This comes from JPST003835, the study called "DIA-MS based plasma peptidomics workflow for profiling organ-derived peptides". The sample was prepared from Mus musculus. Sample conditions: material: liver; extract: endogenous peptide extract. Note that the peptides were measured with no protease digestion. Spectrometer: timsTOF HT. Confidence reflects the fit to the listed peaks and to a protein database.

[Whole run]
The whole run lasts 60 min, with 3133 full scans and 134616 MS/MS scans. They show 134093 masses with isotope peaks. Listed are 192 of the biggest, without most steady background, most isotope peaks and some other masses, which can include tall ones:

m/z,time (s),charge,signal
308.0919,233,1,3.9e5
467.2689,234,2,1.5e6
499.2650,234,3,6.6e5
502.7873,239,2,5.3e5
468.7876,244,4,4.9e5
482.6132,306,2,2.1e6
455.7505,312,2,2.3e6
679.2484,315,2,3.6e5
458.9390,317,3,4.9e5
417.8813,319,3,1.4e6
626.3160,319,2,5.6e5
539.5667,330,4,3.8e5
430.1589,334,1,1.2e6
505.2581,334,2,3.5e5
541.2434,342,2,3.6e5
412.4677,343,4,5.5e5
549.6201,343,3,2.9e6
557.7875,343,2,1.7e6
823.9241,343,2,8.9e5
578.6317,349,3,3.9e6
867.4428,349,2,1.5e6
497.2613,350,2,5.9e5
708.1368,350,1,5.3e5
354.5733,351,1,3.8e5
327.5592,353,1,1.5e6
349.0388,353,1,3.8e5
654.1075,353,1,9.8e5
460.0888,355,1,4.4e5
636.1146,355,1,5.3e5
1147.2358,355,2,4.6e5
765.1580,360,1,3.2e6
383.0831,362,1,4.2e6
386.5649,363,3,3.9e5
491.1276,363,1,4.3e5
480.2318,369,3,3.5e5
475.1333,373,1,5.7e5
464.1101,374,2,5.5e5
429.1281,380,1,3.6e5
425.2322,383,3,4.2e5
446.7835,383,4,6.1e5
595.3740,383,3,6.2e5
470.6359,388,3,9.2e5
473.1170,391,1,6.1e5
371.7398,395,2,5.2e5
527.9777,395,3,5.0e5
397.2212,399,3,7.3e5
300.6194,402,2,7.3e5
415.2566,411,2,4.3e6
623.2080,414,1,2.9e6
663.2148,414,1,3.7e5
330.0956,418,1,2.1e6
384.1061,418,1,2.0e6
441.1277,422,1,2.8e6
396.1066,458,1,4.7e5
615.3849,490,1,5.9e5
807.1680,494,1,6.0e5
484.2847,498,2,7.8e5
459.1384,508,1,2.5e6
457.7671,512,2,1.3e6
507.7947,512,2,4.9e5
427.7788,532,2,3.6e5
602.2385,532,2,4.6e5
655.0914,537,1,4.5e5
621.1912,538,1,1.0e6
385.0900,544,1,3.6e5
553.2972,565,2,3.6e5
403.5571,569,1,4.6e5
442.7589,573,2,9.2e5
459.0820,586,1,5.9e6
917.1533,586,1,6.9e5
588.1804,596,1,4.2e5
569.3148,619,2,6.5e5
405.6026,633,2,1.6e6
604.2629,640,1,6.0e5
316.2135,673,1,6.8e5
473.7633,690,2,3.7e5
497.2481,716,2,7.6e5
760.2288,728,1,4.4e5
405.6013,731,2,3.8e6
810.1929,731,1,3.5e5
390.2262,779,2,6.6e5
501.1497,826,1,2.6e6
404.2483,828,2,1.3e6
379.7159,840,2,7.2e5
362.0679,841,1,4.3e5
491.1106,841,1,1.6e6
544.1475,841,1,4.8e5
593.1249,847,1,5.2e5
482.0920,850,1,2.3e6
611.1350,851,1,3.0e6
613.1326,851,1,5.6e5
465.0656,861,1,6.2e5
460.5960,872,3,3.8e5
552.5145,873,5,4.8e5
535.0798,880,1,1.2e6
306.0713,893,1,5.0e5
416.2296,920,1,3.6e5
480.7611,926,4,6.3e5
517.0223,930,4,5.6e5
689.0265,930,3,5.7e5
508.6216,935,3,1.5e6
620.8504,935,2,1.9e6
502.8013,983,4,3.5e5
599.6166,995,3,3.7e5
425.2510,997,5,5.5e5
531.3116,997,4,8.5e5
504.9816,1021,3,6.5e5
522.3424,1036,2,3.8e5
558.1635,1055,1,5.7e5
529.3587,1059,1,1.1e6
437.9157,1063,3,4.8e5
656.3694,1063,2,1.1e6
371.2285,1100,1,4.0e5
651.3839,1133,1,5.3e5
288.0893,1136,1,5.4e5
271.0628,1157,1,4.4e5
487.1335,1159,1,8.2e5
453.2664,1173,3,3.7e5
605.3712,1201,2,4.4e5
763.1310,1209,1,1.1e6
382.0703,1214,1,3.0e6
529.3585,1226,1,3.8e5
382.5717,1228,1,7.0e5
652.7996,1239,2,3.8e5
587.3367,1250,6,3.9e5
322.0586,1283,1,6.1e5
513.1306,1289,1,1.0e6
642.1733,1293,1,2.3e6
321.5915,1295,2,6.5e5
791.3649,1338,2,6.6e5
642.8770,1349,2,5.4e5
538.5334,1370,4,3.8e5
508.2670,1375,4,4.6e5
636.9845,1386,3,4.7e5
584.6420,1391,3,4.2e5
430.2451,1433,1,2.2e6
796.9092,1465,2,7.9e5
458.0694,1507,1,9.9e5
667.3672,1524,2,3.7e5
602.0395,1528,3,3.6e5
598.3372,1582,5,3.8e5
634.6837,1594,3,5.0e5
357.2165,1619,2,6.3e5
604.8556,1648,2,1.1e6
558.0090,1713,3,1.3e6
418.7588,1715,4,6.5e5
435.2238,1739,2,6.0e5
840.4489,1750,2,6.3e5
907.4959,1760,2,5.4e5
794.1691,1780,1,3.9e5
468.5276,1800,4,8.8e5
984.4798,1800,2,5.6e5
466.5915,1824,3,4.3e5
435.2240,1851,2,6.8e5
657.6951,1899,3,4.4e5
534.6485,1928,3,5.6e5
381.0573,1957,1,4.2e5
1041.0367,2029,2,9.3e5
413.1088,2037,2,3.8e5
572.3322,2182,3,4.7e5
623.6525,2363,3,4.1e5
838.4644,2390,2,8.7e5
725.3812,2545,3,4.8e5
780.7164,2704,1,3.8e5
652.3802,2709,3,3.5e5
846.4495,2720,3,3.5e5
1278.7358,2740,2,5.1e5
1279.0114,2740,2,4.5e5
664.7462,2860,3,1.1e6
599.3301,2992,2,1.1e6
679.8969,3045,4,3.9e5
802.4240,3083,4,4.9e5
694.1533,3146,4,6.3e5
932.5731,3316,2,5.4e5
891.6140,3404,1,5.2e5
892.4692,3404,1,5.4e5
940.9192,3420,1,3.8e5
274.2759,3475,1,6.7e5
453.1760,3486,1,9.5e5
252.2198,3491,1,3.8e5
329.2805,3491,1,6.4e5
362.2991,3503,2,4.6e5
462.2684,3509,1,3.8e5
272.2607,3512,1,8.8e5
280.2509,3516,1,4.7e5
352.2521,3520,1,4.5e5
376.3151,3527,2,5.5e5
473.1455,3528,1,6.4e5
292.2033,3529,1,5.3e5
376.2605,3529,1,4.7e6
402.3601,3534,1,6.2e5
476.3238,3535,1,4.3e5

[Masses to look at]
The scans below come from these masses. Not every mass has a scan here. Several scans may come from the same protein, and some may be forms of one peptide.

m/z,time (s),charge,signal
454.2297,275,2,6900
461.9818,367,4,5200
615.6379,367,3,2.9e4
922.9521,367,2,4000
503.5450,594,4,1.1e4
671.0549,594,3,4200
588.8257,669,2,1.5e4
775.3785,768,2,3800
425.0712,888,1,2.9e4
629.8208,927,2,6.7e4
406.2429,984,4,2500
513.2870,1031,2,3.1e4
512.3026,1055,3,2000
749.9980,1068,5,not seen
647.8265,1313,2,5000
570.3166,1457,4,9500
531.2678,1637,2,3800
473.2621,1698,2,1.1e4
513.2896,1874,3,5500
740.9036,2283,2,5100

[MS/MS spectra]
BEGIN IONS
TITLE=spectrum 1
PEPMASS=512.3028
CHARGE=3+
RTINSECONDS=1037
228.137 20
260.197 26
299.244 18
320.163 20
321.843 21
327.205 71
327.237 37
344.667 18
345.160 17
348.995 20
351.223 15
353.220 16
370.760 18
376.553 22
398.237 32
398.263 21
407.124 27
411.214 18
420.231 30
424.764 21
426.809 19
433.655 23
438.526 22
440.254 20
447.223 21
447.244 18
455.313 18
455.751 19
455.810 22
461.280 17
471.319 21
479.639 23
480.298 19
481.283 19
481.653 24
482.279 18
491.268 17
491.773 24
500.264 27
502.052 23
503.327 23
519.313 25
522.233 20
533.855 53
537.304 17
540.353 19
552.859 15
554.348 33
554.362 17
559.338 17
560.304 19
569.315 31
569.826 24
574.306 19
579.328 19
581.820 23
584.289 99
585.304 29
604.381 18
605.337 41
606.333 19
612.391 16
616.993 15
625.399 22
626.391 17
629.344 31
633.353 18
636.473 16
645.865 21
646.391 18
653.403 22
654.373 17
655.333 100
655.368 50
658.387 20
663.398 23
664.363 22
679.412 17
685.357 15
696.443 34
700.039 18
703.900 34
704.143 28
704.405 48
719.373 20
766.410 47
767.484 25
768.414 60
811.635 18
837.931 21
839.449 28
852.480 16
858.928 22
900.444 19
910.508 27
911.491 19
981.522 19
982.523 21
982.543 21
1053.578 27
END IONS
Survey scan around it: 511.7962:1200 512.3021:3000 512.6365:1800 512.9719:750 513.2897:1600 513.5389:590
Assignments: 228.137 -> int VAG, 299.244 -> a3, 327.205 -> int VVAG, 327.237 -> b3, 420.231 -> y7(2+), 455.751 -> y8(2+), 491.268 -> y9(2+), 500.264 -> int AHKY, 554.362 -> b6, 569.315 -> y11(2+), 584.289 -> y4, 625.399 -> b7, 654.373 -> y13(2+), 655.333 -> y5, 679.412 -> b8-17, 696.443 -> b8, 703.900 -> y14(2+), 704.405 -> y14(2+)+i, 767.484 -> b9, 768.414 -> y6, 839.449 -> y7, 981.522 -> y9, 982.523 -> y9+i
Best candidate: KVVAGVAAALAHKYH (99%)
Source protein: Beta-globin (Hbb-bs, A8DUK4)

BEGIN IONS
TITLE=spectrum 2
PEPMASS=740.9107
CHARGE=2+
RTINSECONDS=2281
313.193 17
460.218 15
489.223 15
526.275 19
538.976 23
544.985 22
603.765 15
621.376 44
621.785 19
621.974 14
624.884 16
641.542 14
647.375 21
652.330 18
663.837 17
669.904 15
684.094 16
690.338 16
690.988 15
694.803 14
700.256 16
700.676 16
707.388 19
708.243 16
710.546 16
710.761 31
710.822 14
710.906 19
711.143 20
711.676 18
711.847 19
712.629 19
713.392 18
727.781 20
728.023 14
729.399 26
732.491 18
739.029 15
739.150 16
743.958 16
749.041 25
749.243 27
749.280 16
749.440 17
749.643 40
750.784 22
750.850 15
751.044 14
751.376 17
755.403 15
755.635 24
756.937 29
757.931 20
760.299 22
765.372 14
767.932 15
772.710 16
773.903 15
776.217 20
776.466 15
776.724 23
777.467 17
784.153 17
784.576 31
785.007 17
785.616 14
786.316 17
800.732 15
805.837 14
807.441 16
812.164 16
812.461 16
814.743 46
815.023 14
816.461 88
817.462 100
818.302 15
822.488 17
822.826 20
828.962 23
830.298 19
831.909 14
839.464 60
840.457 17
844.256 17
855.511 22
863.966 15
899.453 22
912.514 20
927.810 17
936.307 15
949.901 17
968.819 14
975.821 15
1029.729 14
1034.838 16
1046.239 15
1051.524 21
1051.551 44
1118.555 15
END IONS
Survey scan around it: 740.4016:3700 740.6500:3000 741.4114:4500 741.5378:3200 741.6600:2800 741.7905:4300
Assignments: no ion series assigned
Best candidate: no confident match

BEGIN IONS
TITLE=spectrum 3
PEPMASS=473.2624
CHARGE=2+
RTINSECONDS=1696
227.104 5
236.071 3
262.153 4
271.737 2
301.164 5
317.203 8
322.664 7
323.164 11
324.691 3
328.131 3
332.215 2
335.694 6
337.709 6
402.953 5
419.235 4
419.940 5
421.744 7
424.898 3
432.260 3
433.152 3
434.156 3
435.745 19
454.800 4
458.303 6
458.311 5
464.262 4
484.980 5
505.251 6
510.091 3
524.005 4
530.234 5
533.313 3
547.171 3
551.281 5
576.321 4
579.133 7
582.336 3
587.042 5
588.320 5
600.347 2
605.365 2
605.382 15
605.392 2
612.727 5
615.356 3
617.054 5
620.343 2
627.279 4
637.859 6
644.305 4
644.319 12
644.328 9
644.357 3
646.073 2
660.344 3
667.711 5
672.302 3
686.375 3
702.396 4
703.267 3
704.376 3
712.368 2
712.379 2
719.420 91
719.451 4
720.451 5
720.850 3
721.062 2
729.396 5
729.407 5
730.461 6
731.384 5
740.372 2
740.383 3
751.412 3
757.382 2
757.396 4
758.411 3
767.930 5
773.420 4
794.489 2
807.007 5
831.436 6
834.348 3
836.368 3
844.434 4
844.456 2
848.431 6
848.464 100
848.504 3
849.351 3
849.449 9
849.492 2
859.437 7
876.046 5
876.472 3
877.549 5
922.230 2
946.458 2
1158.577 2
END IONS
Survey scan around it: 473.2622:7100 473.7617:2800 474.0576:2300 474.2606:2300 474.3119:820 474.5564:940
Assignments: 227.104 -> b2, 322.664 -> b5(2+), 435.745 -> b7(2+), 458.311 -> y4, 464.262 -> parent-18(2+), 605.382 -> y5, 627.279 -> b5-17, 644.319 -> b5, 702.396 -> y6-17, 719.420 -> y6, 729.407 -> a6, 740.372 -> b6-17, 757.396 -> b6, 831.436 -> y7-17, 848.464 -> y7
Best candidate: PENFRLLG (99%)
Source protein: Beta-globin (Hbb-bs, A8DUK4) (or a close relative)

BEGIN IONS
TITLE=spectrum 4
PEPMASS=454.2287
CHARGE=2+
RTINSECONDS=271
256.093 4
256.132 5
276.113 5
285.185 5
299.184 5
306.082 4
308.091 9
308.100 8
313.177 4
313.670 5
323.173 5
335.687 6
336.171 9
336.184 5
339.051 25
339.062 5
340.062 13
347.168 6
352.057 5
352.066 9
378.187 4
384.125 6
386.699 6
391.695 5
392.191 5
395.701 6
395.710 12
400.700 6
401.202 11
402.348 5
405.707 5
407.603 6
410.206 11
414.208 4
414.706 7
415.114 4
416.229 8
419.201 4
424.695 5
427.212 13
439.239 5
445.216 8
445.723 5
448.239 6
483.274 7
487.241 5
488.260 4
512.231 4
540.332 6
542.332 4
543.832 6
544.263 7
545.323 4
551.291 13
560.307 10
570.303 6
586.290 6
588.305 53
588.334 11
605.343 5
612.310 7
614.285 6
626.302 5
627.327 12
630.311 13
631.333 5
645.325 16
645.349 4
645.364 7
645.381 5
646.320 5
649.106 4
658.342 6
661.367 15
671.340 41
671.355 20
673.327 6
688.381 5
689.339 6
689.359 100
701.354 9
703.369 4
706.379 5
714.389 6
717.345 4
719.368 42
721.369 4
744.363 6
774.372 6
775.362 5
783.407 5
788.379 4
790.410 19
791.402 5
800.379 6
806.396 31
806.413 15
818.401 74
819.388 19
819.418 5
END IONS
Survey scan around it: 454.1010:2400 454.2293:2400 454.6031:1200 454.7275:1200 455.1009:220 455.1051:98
Assignments: 299.184 -> int ARA, 336.171 -> b7-18(2+), 400.700 -> b8-18(2+), 416.229 -> b4, 445.216 -> parent-18(2+), 570.303 -> b6-18, 588.305 -> b6, 630.311 -> y6-18, 661.367 -> a7, 671.340 -> b7-18, 689.359 -> b7, 701.354 -> y7-18, 719.368 -> y7, 788.379 -> y8-18, 790.410 -> a8, 800.379 -> b8-18, 806.396 -> y8, 818.401 -> b8
Best candidate: TSARATTEA (99%)
Source protein: Carbonic anhydrase 14 (Ca14, Q9WVT6)

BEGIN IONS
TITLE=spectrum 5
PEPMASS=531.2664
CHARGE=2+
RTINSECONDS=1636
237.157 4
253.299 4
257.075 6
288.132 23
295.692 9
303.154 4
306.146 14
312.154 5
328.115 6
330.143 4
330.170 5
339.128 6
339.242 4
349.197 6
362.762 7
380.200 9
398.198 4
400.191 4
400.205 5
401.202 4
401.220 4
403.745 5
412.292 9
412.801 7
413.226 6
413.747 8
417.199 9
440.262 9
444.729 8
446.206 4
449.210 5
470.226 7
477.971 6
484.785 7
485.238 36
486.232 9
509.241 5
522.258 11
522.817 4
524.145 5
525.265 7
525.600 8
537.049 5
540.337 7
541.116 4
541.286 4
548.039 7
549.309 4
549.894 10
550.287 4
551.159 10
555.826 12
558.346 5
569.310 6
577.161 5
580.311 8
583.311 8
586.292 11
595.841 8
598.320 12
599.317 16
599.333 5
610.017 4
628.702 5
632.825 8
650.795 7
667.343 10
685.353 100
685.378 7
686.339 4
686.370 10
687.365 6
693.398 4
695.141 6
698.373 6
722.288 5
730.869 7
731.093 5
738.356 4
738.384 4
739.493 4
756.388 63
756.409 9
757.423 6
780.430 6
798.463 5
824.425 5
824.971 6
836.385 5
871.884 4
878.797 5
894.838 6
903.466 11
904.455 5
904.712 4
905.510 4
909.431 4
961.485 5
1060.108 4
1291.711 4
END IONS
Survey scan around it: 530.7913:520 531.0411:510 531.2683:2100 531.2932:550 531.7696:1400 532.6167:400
Assignments: 288.132 -> b3-18, 306.146 -> b3, 380.200 -> y3-18, 398.198 -> y3, 417.199 -> int SLSE, 446.206 -> b5-18, 485.238 -> y4, 522.258 -> parent-18(2+), 580.311 -> y5-18, 598.320 -> y5, 667.343 -> y6-18, 685.353 -> y6, 738.384 -> y7-18, 756.388 -> y7, 903.466 -> y8
Best candidate: GTFASLSELH (99%)
Source protein: Beta-globin (Hbb-bs, A8DUK4) (or a close relative)

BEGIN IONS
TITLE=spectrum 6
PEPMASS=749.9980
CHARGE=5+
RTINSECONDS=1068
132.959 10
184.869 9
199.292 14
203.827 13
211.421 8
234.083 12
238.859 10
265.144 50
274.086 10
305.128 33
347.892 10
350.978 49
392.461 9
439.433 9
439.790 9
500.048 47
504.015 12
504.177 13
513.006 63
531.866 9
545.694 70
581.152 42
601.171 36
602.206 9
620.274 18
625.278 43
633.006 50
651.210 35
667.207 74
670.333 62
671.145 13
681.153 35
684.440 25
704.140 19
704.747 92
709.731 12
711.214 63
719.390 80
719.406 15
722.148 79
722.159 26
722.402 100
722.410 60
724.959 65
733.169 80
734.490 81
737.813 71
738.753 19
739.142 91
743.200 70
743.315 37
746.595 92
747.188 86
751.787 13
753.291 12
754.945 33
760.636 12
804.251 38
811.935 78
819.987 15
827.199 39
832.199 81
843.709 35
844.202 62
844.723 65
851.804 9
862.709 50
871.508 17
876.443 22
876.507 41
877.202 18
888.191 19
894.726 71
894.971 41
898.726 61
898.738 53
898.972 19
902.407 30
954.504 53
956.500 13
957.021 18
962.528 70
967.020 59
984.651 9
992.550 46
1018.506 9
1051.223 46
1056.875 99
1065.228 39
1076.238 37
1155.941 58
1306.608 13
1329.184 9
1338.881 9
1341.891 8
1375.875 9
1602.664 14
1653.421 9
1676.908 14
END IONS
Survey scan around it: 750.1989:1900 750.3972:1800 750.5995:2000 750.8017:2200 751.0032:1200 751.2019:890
Assignments: no ion series assigned
Best candidate: no reliable match

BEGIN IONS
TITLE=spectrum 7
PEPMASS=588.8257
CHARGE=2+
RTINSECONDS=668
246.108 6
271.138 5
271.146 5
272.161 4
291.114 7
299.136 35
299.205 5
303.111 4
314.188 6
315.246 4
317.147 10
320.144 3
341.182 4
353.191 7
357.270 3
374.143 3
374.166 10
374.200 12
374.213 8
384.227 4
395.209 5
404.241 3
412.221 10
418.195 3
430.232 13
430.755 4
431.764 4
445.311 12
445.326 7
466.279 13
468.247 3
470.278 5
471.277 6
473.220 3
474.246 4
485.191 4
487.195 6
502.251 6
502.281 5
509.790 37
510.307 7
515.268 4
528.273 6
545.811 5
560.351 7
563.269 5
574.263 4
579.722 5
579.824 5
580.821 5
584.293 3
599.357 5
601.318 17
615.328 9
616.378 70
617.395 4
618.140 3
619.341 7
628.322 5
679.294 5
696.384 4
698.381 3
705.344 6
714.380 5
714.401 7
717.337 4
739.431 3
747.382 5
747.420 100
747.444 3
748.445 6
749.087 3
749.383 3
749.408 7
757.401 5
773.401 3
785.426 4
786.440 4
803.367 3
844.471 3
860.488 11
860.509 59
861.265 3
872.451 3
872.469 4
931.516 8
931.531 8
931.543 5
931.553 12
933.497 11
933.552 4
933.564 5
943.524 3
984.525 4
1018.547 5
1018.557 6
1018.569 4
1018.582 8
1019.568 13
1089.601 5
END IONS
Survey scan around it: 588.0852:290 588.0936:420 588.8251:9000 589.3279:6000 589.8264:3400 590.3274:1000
Assignments: 246.108 -> b3, 272.161 -> int SAI, 299.136 -> b4-18, 303.111 -> int MGN, 317.147 -> b4, 374.213 -> y7(2+), 412.221 -> b5-18, 430.232 -> b5, 430.755 -> y8(2+), 445.311 -> y4, 466.279 -> y9(2+), 509.790 -> y10(2+), 579.824 -> parent-18(2+), 599.357 -> y6-17, 616.378 -> y6, 747.420 -> y7, 803.367 -> b9, 860.509 -> y8, 931.543 -> y9, 1018.569 -> y10, 1089.601 -> y11
Best candidate: SASAIMGNAKVK (99%)
Source protein: Beta-globin (Hbb-bs, A8DUK4)

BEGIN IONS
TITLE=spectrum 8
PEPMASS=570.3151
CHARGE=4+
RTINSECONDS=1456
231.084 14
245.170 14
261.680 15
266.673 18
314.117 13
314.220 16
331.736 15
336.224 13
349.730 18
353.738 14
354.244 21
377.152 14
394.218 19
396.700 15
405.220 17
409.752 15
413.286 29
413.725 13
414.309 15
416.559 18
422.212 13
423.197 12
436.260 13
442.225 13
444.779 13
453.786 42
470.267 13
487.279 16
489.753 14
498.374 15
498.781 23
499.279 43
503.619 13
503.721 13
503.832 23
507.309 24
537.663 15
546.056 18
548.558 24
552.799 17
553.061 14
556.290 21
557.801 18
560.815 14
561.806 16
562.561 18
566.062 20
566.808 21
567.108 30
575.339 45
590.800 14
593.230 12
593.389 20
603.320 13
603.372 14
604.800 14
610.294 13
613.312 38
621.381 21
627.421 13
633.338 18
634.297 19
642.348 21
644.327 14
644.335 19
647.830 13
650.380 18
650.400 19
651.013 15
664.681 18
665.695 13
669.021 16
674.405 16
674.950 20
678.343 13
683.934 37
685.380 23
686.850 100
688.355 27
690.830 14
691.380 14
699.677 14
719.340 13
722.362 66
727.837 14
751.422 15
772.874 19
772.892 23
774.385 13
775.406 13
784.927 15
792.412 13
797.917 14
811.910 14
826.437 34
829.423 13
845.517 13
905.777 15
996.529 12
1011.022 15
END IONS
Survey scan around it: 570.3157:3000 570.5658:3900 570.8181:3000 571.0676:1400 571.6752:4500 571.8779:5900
Assignments: 314.220 -> int GKK, 394.218 -> b4, 409.752 -> b8-17(2+), 413.286 -> int GKKV, 413.725 -> y7(2+), 422.212 -> int GLNH, 444.779 -> b9-18(2+), 453.786 -> b9(2+), 470.267 -> y8(2+), 498.781 -> y9(2+), 556.290 -> y10(2+), 566.062 -> parent-17(4+), 575.339 -> y5, 593.389 -> a6, 603.372 -> b6-18, 604.800 -> y11-17(2+), 613.312 -> y11(2+), 621.381 -> b6, 633.338 -> b12-17(2+), 678.343 -> y12-17(2+), 686.850 -> y12(2+), 722.362 -> y13(2+), 772.892 -> y14(2+), 775.406 -> b15-17(2+), 826.437 -> y7, 829.423 -> y15(2+), 996.529 -> y9
Best candidate: AHGKKVITAFNDGLNHLDSLK (99%)
Source protein: Beta-globin (Hbb-bs, A8DUK4)

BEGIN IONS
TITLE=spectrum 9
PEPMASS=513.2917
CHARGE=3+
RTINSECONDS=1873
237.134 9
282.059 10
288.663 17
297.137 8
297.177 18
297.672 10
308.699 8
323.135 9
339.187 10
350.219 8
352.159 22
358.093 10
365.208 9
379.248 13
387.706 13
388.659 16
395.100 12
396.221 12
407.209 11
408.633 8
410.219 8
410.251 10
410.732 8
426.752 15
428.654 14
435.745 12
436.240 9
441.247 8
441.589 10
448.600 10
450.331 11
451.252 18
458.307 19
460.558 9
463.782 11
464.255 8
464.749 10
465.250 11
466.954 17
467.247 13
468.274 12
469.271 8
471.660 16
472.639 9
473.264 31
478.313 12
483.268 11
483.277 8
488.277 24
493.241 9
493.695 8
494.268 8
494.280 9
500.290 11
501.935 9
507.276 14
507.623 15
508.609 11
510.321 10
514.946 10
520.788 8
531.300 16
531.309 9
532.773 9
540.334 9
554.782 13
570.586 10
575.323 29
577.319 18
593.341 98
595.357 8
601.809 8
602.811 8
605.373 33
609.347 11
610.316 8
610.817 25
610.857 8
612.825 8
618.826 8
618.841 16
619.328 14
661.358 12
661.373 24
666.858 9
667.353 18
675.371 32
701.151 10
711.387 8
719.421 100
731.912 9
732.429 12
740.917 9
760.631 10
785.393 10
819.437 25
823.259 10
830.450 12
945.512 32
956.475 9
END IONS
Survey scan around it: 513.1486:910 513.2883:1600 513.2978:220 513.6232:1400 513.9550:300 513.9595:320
Relative to scan 3, the neutral mass is about 592.34 Da heavier. The peaks in common include that scan's y4, y5 and y6. Moved by the same mass, divided by the ion's charge: scan 3's b2 to 819.437 (b7 here), b5(2+) to 618.826 (b10(2+) here), b7(2+) to 731.912 (b12(2+) here).
Assignments: 288.663 -> b5-17(2+), 297.177 -> b5(2+), 350.219 -> int LHV, 352.159 -> int HVD, 379.248 -> b3, 410.219 -> b7(2+), 458.307 -> y4, 464.255 -> y8-18(2+), 464.749 -> y8-17(2+), 465.250 -> y8-17(2+)+i, 467.247 -> b8(2+), 473.264 -> y8(2+), 478.313 -> b4, 507.276 -> parent-18(3+), 575.323 -> b5-18, 593.341 -> b5, 605.373 -> y5, 610.316 -> b10-17(2+), 618.826 -> b10(2+), 666.858 -> b11-17(2+), 675.371 -> b11(2+), 719.421 -> y6, 731.912 -> b12(2+), 819.437 -> b7, 830.450 -> y7-18, 945.512 -> y8
Best candidate: KLHVDPENFRLLG (99%)
Source protein: Beta-globin (Hbb-bs, A8DUK4) (or a close relative)

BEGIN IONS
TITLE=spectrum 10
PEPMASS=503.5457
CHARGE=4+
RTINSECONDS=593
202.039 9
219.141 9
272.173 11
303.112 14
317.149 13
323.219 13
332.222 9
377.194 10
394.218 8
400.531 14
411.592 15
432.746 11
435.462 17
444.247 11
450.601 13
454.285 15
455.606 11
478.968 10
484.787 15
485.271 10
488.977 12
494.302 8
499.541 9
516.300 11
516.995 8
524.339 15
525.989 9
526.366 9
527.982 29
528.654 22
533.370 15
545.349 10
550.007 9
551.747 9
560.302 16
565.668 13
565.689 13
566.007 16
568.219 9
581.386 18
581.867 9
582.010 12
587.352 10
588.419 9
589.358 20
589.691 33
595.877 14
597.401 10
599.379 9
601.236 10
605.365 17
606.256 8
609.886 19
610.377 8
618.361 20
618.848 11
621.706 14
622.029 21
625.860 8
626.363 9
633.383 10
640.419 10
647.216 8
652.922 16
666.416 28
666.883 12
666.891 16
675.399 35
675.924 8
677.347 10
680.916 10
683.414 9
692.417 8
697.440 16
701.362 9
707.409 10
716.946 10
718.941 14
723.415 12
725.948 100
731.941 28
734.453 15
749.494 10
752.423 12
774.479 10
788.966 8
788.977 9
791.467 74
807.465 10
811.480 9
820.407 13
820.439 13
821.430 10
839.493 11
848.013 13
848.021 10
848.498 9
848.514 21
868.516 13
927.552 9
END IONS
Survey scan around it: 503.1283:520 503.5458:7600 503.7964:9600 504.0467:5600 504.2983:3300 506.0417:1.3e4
Against scan 7, this peptide measures about 834.52 Da heavier. Shared peaks include that scan's b4. Moved by the same mass, divided by the ion's charge: that scan's y7(2+) to 791.467 (y15(2+) here), y8(2+) to 848.013 (y16(2+) here).
Assignments: 303.112 -> int MGN, 317.149 -> b4, 323.219 -> y6(2+), 332.222 -> y3, 527.982 -> y15(3+), 565.668 -> y16(3+), 566.007 -> y16(3+)+i, 588.419 -> y5, 589.358 -> y17(3+), 589.691 -> y17(3+)+i, 618.361 -> y18(3+), 640.419 -> y12(2+), 697.440 -> y13(2+), 716.946 -> y14-18(2+), 725.948 -> y14(2+), 791.467 -> y15(2+), 839.493 -> y16-17(2+), 848.013 -> y16(2+), 848.514 -> y16(2+)+i
Best candidate: SASAIMGNAKVKAHGKKVIT (99%)
Source protein: Beta-globin (Hbb-bs, A8DUK4)

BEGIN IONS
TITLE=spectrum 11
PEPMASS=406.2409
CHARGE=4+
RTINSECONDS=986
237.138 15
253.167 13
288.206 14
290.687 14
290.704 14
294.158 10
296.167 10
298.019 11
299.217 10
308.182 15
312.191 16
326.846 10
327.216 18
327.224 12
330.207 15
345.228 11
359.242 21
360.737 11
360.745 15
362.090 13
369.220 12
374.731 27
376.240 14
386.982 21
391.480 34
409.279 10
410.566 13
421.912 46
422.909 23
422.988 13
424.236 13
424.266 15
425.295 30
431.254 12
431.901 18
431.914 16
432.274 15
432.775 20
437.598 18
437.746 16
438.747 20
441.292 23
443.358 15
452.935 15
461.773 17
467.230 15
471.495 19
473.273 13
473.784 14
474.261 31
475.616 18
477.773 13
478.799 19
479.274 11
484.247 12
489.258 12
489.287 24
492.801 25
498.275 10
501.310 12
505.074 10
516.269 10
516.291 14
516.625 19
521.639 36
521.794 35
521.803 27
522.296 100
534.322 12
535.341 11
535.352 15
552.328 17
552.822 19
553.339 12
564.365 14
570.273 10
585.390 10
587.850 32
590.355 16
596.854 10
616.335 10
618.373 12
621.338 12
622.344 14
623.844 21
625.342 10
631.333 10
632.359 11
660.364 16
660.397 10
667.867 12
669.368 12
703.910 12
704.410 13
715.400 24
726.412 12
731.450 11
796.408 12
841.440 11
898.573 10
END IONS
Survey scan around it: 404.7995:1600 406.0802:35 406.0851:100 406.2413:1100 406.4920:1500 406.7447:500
Assignments: 253.167 -> b2-17, 288.206 -> y2, 290.687 -> b5(2+), 299.217 -> a3, 327.216 -> b3, 330.207 -> b6-18(2+), 359.242 -> y3, 374.731 -> b7(2+), 421.912 -> b11(3+), 424.266 -> b4, 437.746 -> y7(2+), 473.273 -> y8(2+), 474.261 -> y4, 489.287 -> y13(3+), 492.801 -> b9-17(2+), 501.310 -> b9(2+), 521.794 -> y9(2+), 621.338 -> y5, 623.844 -> b11-17(2+), 632.359 -> b11(2+), 660.397 -> b6-17, 667.867 -> b12(2+), 715.400 -> b13-18(2+)
Best candidate: RLGPRPAPRFDALR (99%)
Source protein: Tripartite motif-containing protein 14 (Trim14, Q8BVW3)

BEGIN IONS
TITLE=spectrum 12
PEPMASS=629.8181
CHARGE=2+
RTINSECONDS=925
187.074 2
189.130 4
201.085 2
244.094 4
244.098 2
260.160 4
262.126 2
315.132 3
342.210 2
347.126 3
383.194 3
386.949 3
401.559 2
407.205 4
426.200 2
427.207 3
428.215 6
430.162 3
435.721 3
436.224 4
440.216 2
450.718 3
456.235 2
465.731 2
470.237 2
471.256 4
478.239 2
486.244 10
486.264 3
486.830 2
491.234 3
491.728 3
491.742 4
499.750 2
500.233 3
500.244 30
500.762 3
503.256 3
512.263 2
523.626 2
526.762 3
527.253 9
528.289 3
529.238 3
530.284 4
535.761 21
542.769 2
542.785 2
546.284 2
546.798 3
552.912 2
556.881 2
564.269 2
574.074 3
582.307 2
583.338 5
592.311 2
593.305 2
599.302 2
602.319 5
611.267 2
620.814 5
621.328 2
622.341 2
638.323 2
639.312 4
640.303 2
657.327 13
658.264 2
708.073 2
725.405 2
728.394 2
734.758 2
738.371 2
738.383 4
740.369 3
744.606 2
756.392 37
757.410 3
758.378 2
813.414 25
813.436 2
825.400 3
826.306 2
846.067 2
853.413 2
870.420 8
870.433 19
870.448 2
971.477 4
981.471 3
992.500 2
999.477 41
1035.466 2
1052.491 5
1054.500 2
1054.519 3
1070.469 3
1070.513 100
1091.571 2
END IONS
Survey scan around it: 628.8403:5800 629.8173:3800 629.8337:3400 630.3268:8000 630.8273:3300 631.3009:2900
Assignments: 187.074 -> int AD, 244.094 -> int GGE, 260.160 -> y3, 315.132 -> int GGEA, 342.210 -> b3, 407.205 -> b8(2+), 427.207 -> b9-17(2+), 428.215 -> y5-18, 430.162 -> int NADE, 435.721 -> b9(2+), 491.234 -> b10-18(2+), 491.728 -> b10-17(2+), 500.244 -> b10(2+), 503.256 -> y6, 526.762 -> b11-18(2+), 527.253 -> b11-17(2+), 535.761 -> b11(2+), 592.311 -> b12(2+), 602.319 -> y7, 620.814 -> parent-18(2+), 639.312 -> b6-18, 640.303 -> b6-17, 657.327 -> b6, 728.394 -> a7, 738.383 -> b7-18, 756.392 -> b7, 813.414 -> b8, 853.413 -> b9-17, 870.433 -> b9, 971.477 -> a10, 981.471 -> b10-18, 999.477 -> b10, 1052.491 -> b11-18, 1070.513 -> b11
Best candidate: KVNADEVGGEALG (99%)
Source protein: Beta-globin (Hbb-bs, A8DUK4)

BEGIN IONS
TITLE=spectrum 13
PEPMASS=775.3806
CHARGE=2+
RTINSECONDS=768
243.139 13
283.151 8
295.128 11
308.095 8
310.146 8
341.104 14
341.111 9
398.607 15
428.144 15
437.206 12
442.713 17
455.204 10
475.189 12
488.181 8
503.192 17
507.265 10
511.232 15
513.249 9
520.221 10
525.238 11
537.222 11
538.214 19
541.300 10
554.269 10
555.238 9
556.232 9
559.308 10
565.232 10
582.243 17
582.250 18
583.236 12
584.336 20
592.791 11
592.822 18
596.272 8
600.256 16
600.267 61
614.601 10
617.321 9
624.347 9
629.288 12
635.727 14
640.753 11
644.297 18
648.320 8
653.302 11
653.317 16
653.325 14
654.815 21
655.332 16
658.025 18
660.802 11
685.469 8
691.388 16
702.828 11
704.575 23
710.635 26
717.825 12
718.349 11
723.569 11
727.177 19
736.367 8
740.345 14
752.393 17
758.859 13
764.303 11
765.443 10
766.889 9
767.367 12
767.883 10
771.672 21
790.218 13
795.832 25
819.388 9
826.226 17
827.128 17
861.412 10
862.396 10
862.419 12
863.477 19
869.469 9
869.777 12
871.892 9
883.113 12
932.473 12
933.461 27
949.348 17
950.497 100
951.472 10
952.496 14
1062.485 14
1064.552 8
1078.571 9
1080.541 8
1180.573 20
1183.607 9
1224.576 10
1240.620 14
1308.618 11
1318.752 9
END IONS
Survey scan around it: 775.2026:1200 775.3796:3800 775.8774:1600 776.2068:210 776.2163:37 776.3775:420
Assignments: 243.139 -> b2, 310.146 -> y2, 525.238 -> y5, 582.250 -> b5-18, 583.236 -> b5-17, 600.267 -> b5, 653.325 -> y6, 752.393 -> y7, 932.473 -> y9-18, 933.461 -> y9-17, 950.497 -> y9, 1064.552 -> y10, 1078.571 -> b10-18, 1183.607 -> b11, 1240.620 -> b12
Best candidate: EIENNPTVKASGYQ (99%)
Source protein: Hepatoma-derived growth factor (Hdgf, P51859)

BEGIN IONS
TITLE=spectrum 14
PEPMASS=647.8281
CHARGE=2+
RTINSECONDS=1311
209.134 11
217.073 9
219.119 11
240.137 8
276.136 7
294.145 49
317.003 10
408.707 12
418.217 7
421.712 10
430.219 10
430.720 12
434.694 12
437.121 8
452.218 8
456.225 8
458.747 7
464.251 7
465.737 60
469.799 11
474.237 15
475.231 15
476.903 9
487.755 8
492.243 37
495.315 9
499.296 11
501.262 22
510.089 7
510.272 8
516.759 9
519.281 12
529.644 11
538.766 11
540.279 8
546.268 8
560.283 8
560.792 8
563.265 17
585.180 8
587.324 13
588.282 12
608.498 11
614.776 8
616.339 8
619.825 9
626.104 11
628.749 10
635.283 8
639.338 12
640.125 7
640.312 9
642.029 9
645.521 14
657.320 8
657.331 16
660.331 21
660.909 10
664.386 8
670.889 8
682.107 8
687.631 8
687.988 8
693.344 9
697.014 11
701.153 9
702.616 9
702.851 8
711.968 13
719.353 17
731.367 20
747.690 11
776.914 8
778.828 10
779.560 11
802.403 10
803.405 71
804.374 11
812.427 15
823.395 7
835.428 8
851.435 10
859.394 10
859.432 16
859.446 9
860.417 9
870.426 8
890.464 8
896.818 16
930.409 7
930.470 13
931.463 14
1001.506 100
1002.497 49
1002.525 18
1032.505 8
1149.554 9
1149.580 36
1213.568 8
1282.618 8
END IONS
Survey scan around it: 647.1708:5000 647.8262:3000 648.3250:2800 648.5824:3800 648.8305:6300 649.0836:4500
Assignments: 276.136 -> y2-18, 294.145 -> y2, 421.712 -> b8-17(2+), 430.219 -> b8(2+), 464.251 -> a4, 465.737 -> b9(2+), 474.237 -> b4-18, 492.243 -> b4, 501.262 -> b10(2+), 660.331 -> b6, 731.367 -> b7, 803.405 -> y8, 859.432 -> b8, 930.470 -> b9, 1001.506 -> b10
Best candidate: KDFTPAAQAAFQ (99%)
Source protein: Beta-globin (Hbb-bs, A8DUK4) (or a close relative)

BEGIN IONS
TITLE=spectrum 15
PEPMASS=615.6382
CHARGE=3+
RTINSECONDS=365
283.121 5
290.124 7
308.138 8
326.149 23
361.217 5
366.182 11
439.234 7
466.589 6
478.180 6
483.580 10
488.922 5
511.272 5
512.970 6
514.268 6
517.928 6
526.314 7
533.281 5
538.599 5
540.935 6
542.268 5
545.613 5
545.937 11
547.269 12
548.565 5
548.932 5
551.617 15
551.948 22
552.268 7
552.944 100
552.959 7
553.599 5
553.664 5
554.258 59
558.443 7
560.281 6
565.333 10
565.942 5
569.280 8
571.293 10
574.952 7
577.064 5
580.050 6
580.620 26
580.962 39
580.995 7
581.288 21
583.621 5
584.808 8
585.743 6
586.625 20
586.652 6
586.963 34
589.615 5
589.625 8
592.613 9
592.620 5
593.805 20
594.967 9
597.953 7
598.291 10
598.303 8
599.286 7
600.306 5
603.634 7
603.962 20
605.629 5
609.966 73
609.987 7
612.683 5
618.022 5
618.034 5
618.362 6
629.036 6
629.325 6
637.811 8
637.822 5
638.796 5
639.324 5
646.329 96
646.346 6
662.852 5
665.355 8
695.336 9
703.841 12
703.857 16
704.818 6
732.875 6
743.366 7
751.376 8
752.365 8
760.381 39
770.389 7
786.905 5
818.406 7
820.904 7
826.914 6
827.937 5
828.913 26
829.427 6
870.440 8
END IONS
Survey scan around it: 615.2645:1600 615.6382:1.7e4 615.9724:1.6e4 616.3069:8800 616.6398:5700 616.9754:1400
Assignments: 308.138 -> b3-18, 326.149 -> b3, 366.182 -> int HLD, 439.234 -> b4, 533.281 -> y9(2+), 552.944 -> y14(3+), 554.258 -> b5, 586.625 -> y15(3+), 586.963 -> y15(3+)+i, 598.303 -> b10(2+), 609.966 -> parent-17(3+), 637.811 -> y11-17(2+), 646.329 -> y11(2+), 695.336 -> y12-17(2+), 703.841 -> y12(2+), 703.857 -> b12-18(2+), 751.376 -> y13-18(2+), 760.381 -> y13(2+), 818.406 -> b14-17(2+), 826.914 -> b14(2+), 828.913 -> y14(2+), 870.440 -> b15(2+)
Best candidate: STHLDPERKMKTNNSS (99%)
Source protein: Cytochrome c oxidase assembly protein COX20, mitochondrial (Cox20, Q9D7J4)

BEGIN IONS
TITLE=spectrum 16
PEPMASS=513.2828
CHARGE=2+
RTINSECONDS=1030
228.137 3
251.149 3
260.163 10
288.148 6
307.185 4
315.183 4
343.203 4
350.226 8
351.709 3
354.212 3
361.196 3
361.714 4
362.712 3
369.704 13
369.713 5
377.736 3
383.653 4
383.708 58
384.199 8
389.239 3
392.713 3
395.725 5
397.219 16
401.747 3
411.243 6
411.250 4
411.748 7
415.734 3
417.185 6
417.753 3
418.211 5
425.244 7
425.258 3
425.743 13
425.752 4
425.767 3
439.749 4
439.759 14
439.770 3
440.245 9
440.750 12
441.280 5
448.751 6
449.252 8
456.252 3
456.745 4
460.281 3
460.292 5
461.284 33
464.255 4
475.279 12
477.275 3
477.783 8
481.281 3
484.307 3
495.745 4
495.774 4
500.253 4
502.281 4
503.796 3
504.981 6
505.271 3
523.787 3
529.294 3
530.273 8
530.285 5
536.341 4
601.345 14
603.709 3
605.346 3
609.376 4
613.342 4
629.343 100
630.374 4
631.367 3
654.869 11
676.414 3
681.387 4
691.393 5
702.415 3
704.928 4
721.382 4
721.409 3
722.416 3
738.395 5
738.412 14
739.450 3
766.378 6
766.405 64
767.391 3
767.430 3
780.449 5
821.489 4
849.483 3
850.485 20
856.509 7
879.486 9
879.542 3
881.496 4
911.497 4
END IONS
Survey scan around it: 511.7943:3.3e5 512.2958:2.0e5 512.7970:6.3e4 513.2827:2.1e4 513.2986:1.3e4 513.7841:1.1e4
Assignments: 251.149 -> int HI, 260.163 -> y2, 288.148 -> b2, 361.196 -> y6-17(2+), 369.713 -> y6(2+), 383.708 -> b6(2+), 397.219 -> y3, 417.185 -> b3, 440.245 -> b7(2+), 502.281 -> a4, 530.273 -> b4, 601.345 -> a5, 609.376 -> y5, 629.343 -> b5, 721.382 -> y6-17, 738.412 -> y6, 766.405 -> b6, 879.486 -> b7
Best candidate: MREIVHIQ (75%) or MREIVHLQ (25%)
The I/L forms fit the peaks equally well.
Source protein: Tubulin beta-5 chain (Tubb5, P99024) (or a close relative)

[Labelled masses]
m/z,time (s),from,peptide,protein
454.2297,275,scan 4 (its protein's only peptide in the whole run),TSARATTEA,Ca14 (rests on one peptide)
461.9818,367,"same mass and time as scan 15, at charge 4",STHLDPERKMKTNNSS,Cox20
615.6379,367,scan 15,STHLDPERKMKTNNSS,Cox20
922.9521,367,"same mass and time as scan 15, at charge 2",STHLDPERKMKTNNSS,Cox20
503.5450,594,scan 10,SASAIMGNAKVKAHGKKVIT,Hbb-bs
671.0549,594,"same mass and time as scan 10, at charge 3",SASAIMGNAKVKAHGKKVIT,Hbb-bs
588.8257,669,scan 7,SASAIMGNAKVK,Hbb-bs
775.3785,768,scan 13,EIENNPTVKASGYQ,Hdgf
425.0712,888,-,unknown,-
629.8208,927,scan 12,KVNADEVGGEALG,Hbb-bs
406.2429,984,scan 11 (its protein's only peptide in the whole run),RLGPRPAPRFDALR,Trim14 (rests on one peptide)
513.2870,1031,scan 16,MREIVHIQ (I or L uncertain),Tubb5 (or a close relative)
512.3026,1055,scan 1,KVVAGVAAALAHKYH,Hbb-bs
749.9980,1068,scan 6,unknown,-
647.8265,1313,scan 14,KDFTPAAQAAFQ,Hbb-bs (or a close relative)
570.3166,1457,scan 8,AHGKKVITAFNDGLNHLDSLK,Hbb-bs
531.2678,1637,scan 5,GTFASLSELH,Hbb-bs (or a close relative)
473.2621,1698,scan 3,PENFRLLG,Hbb-bs (or a close relative)
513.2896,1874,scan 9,KLHVDPENFRLLG,Hbb-bs (or a close relative)
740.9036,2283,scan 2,unknown,-

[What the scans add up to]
- Scans 1, 3, 5, 7, 8, 9, 10, 12 and 14: 9 peptides of Beta-globin (Hbb-bs, A8DUK4). These scans cover residues 18-30, 51-93, 96-108 and 121-147 of its 147 residues. 4 of the peptides could also come from a close relative.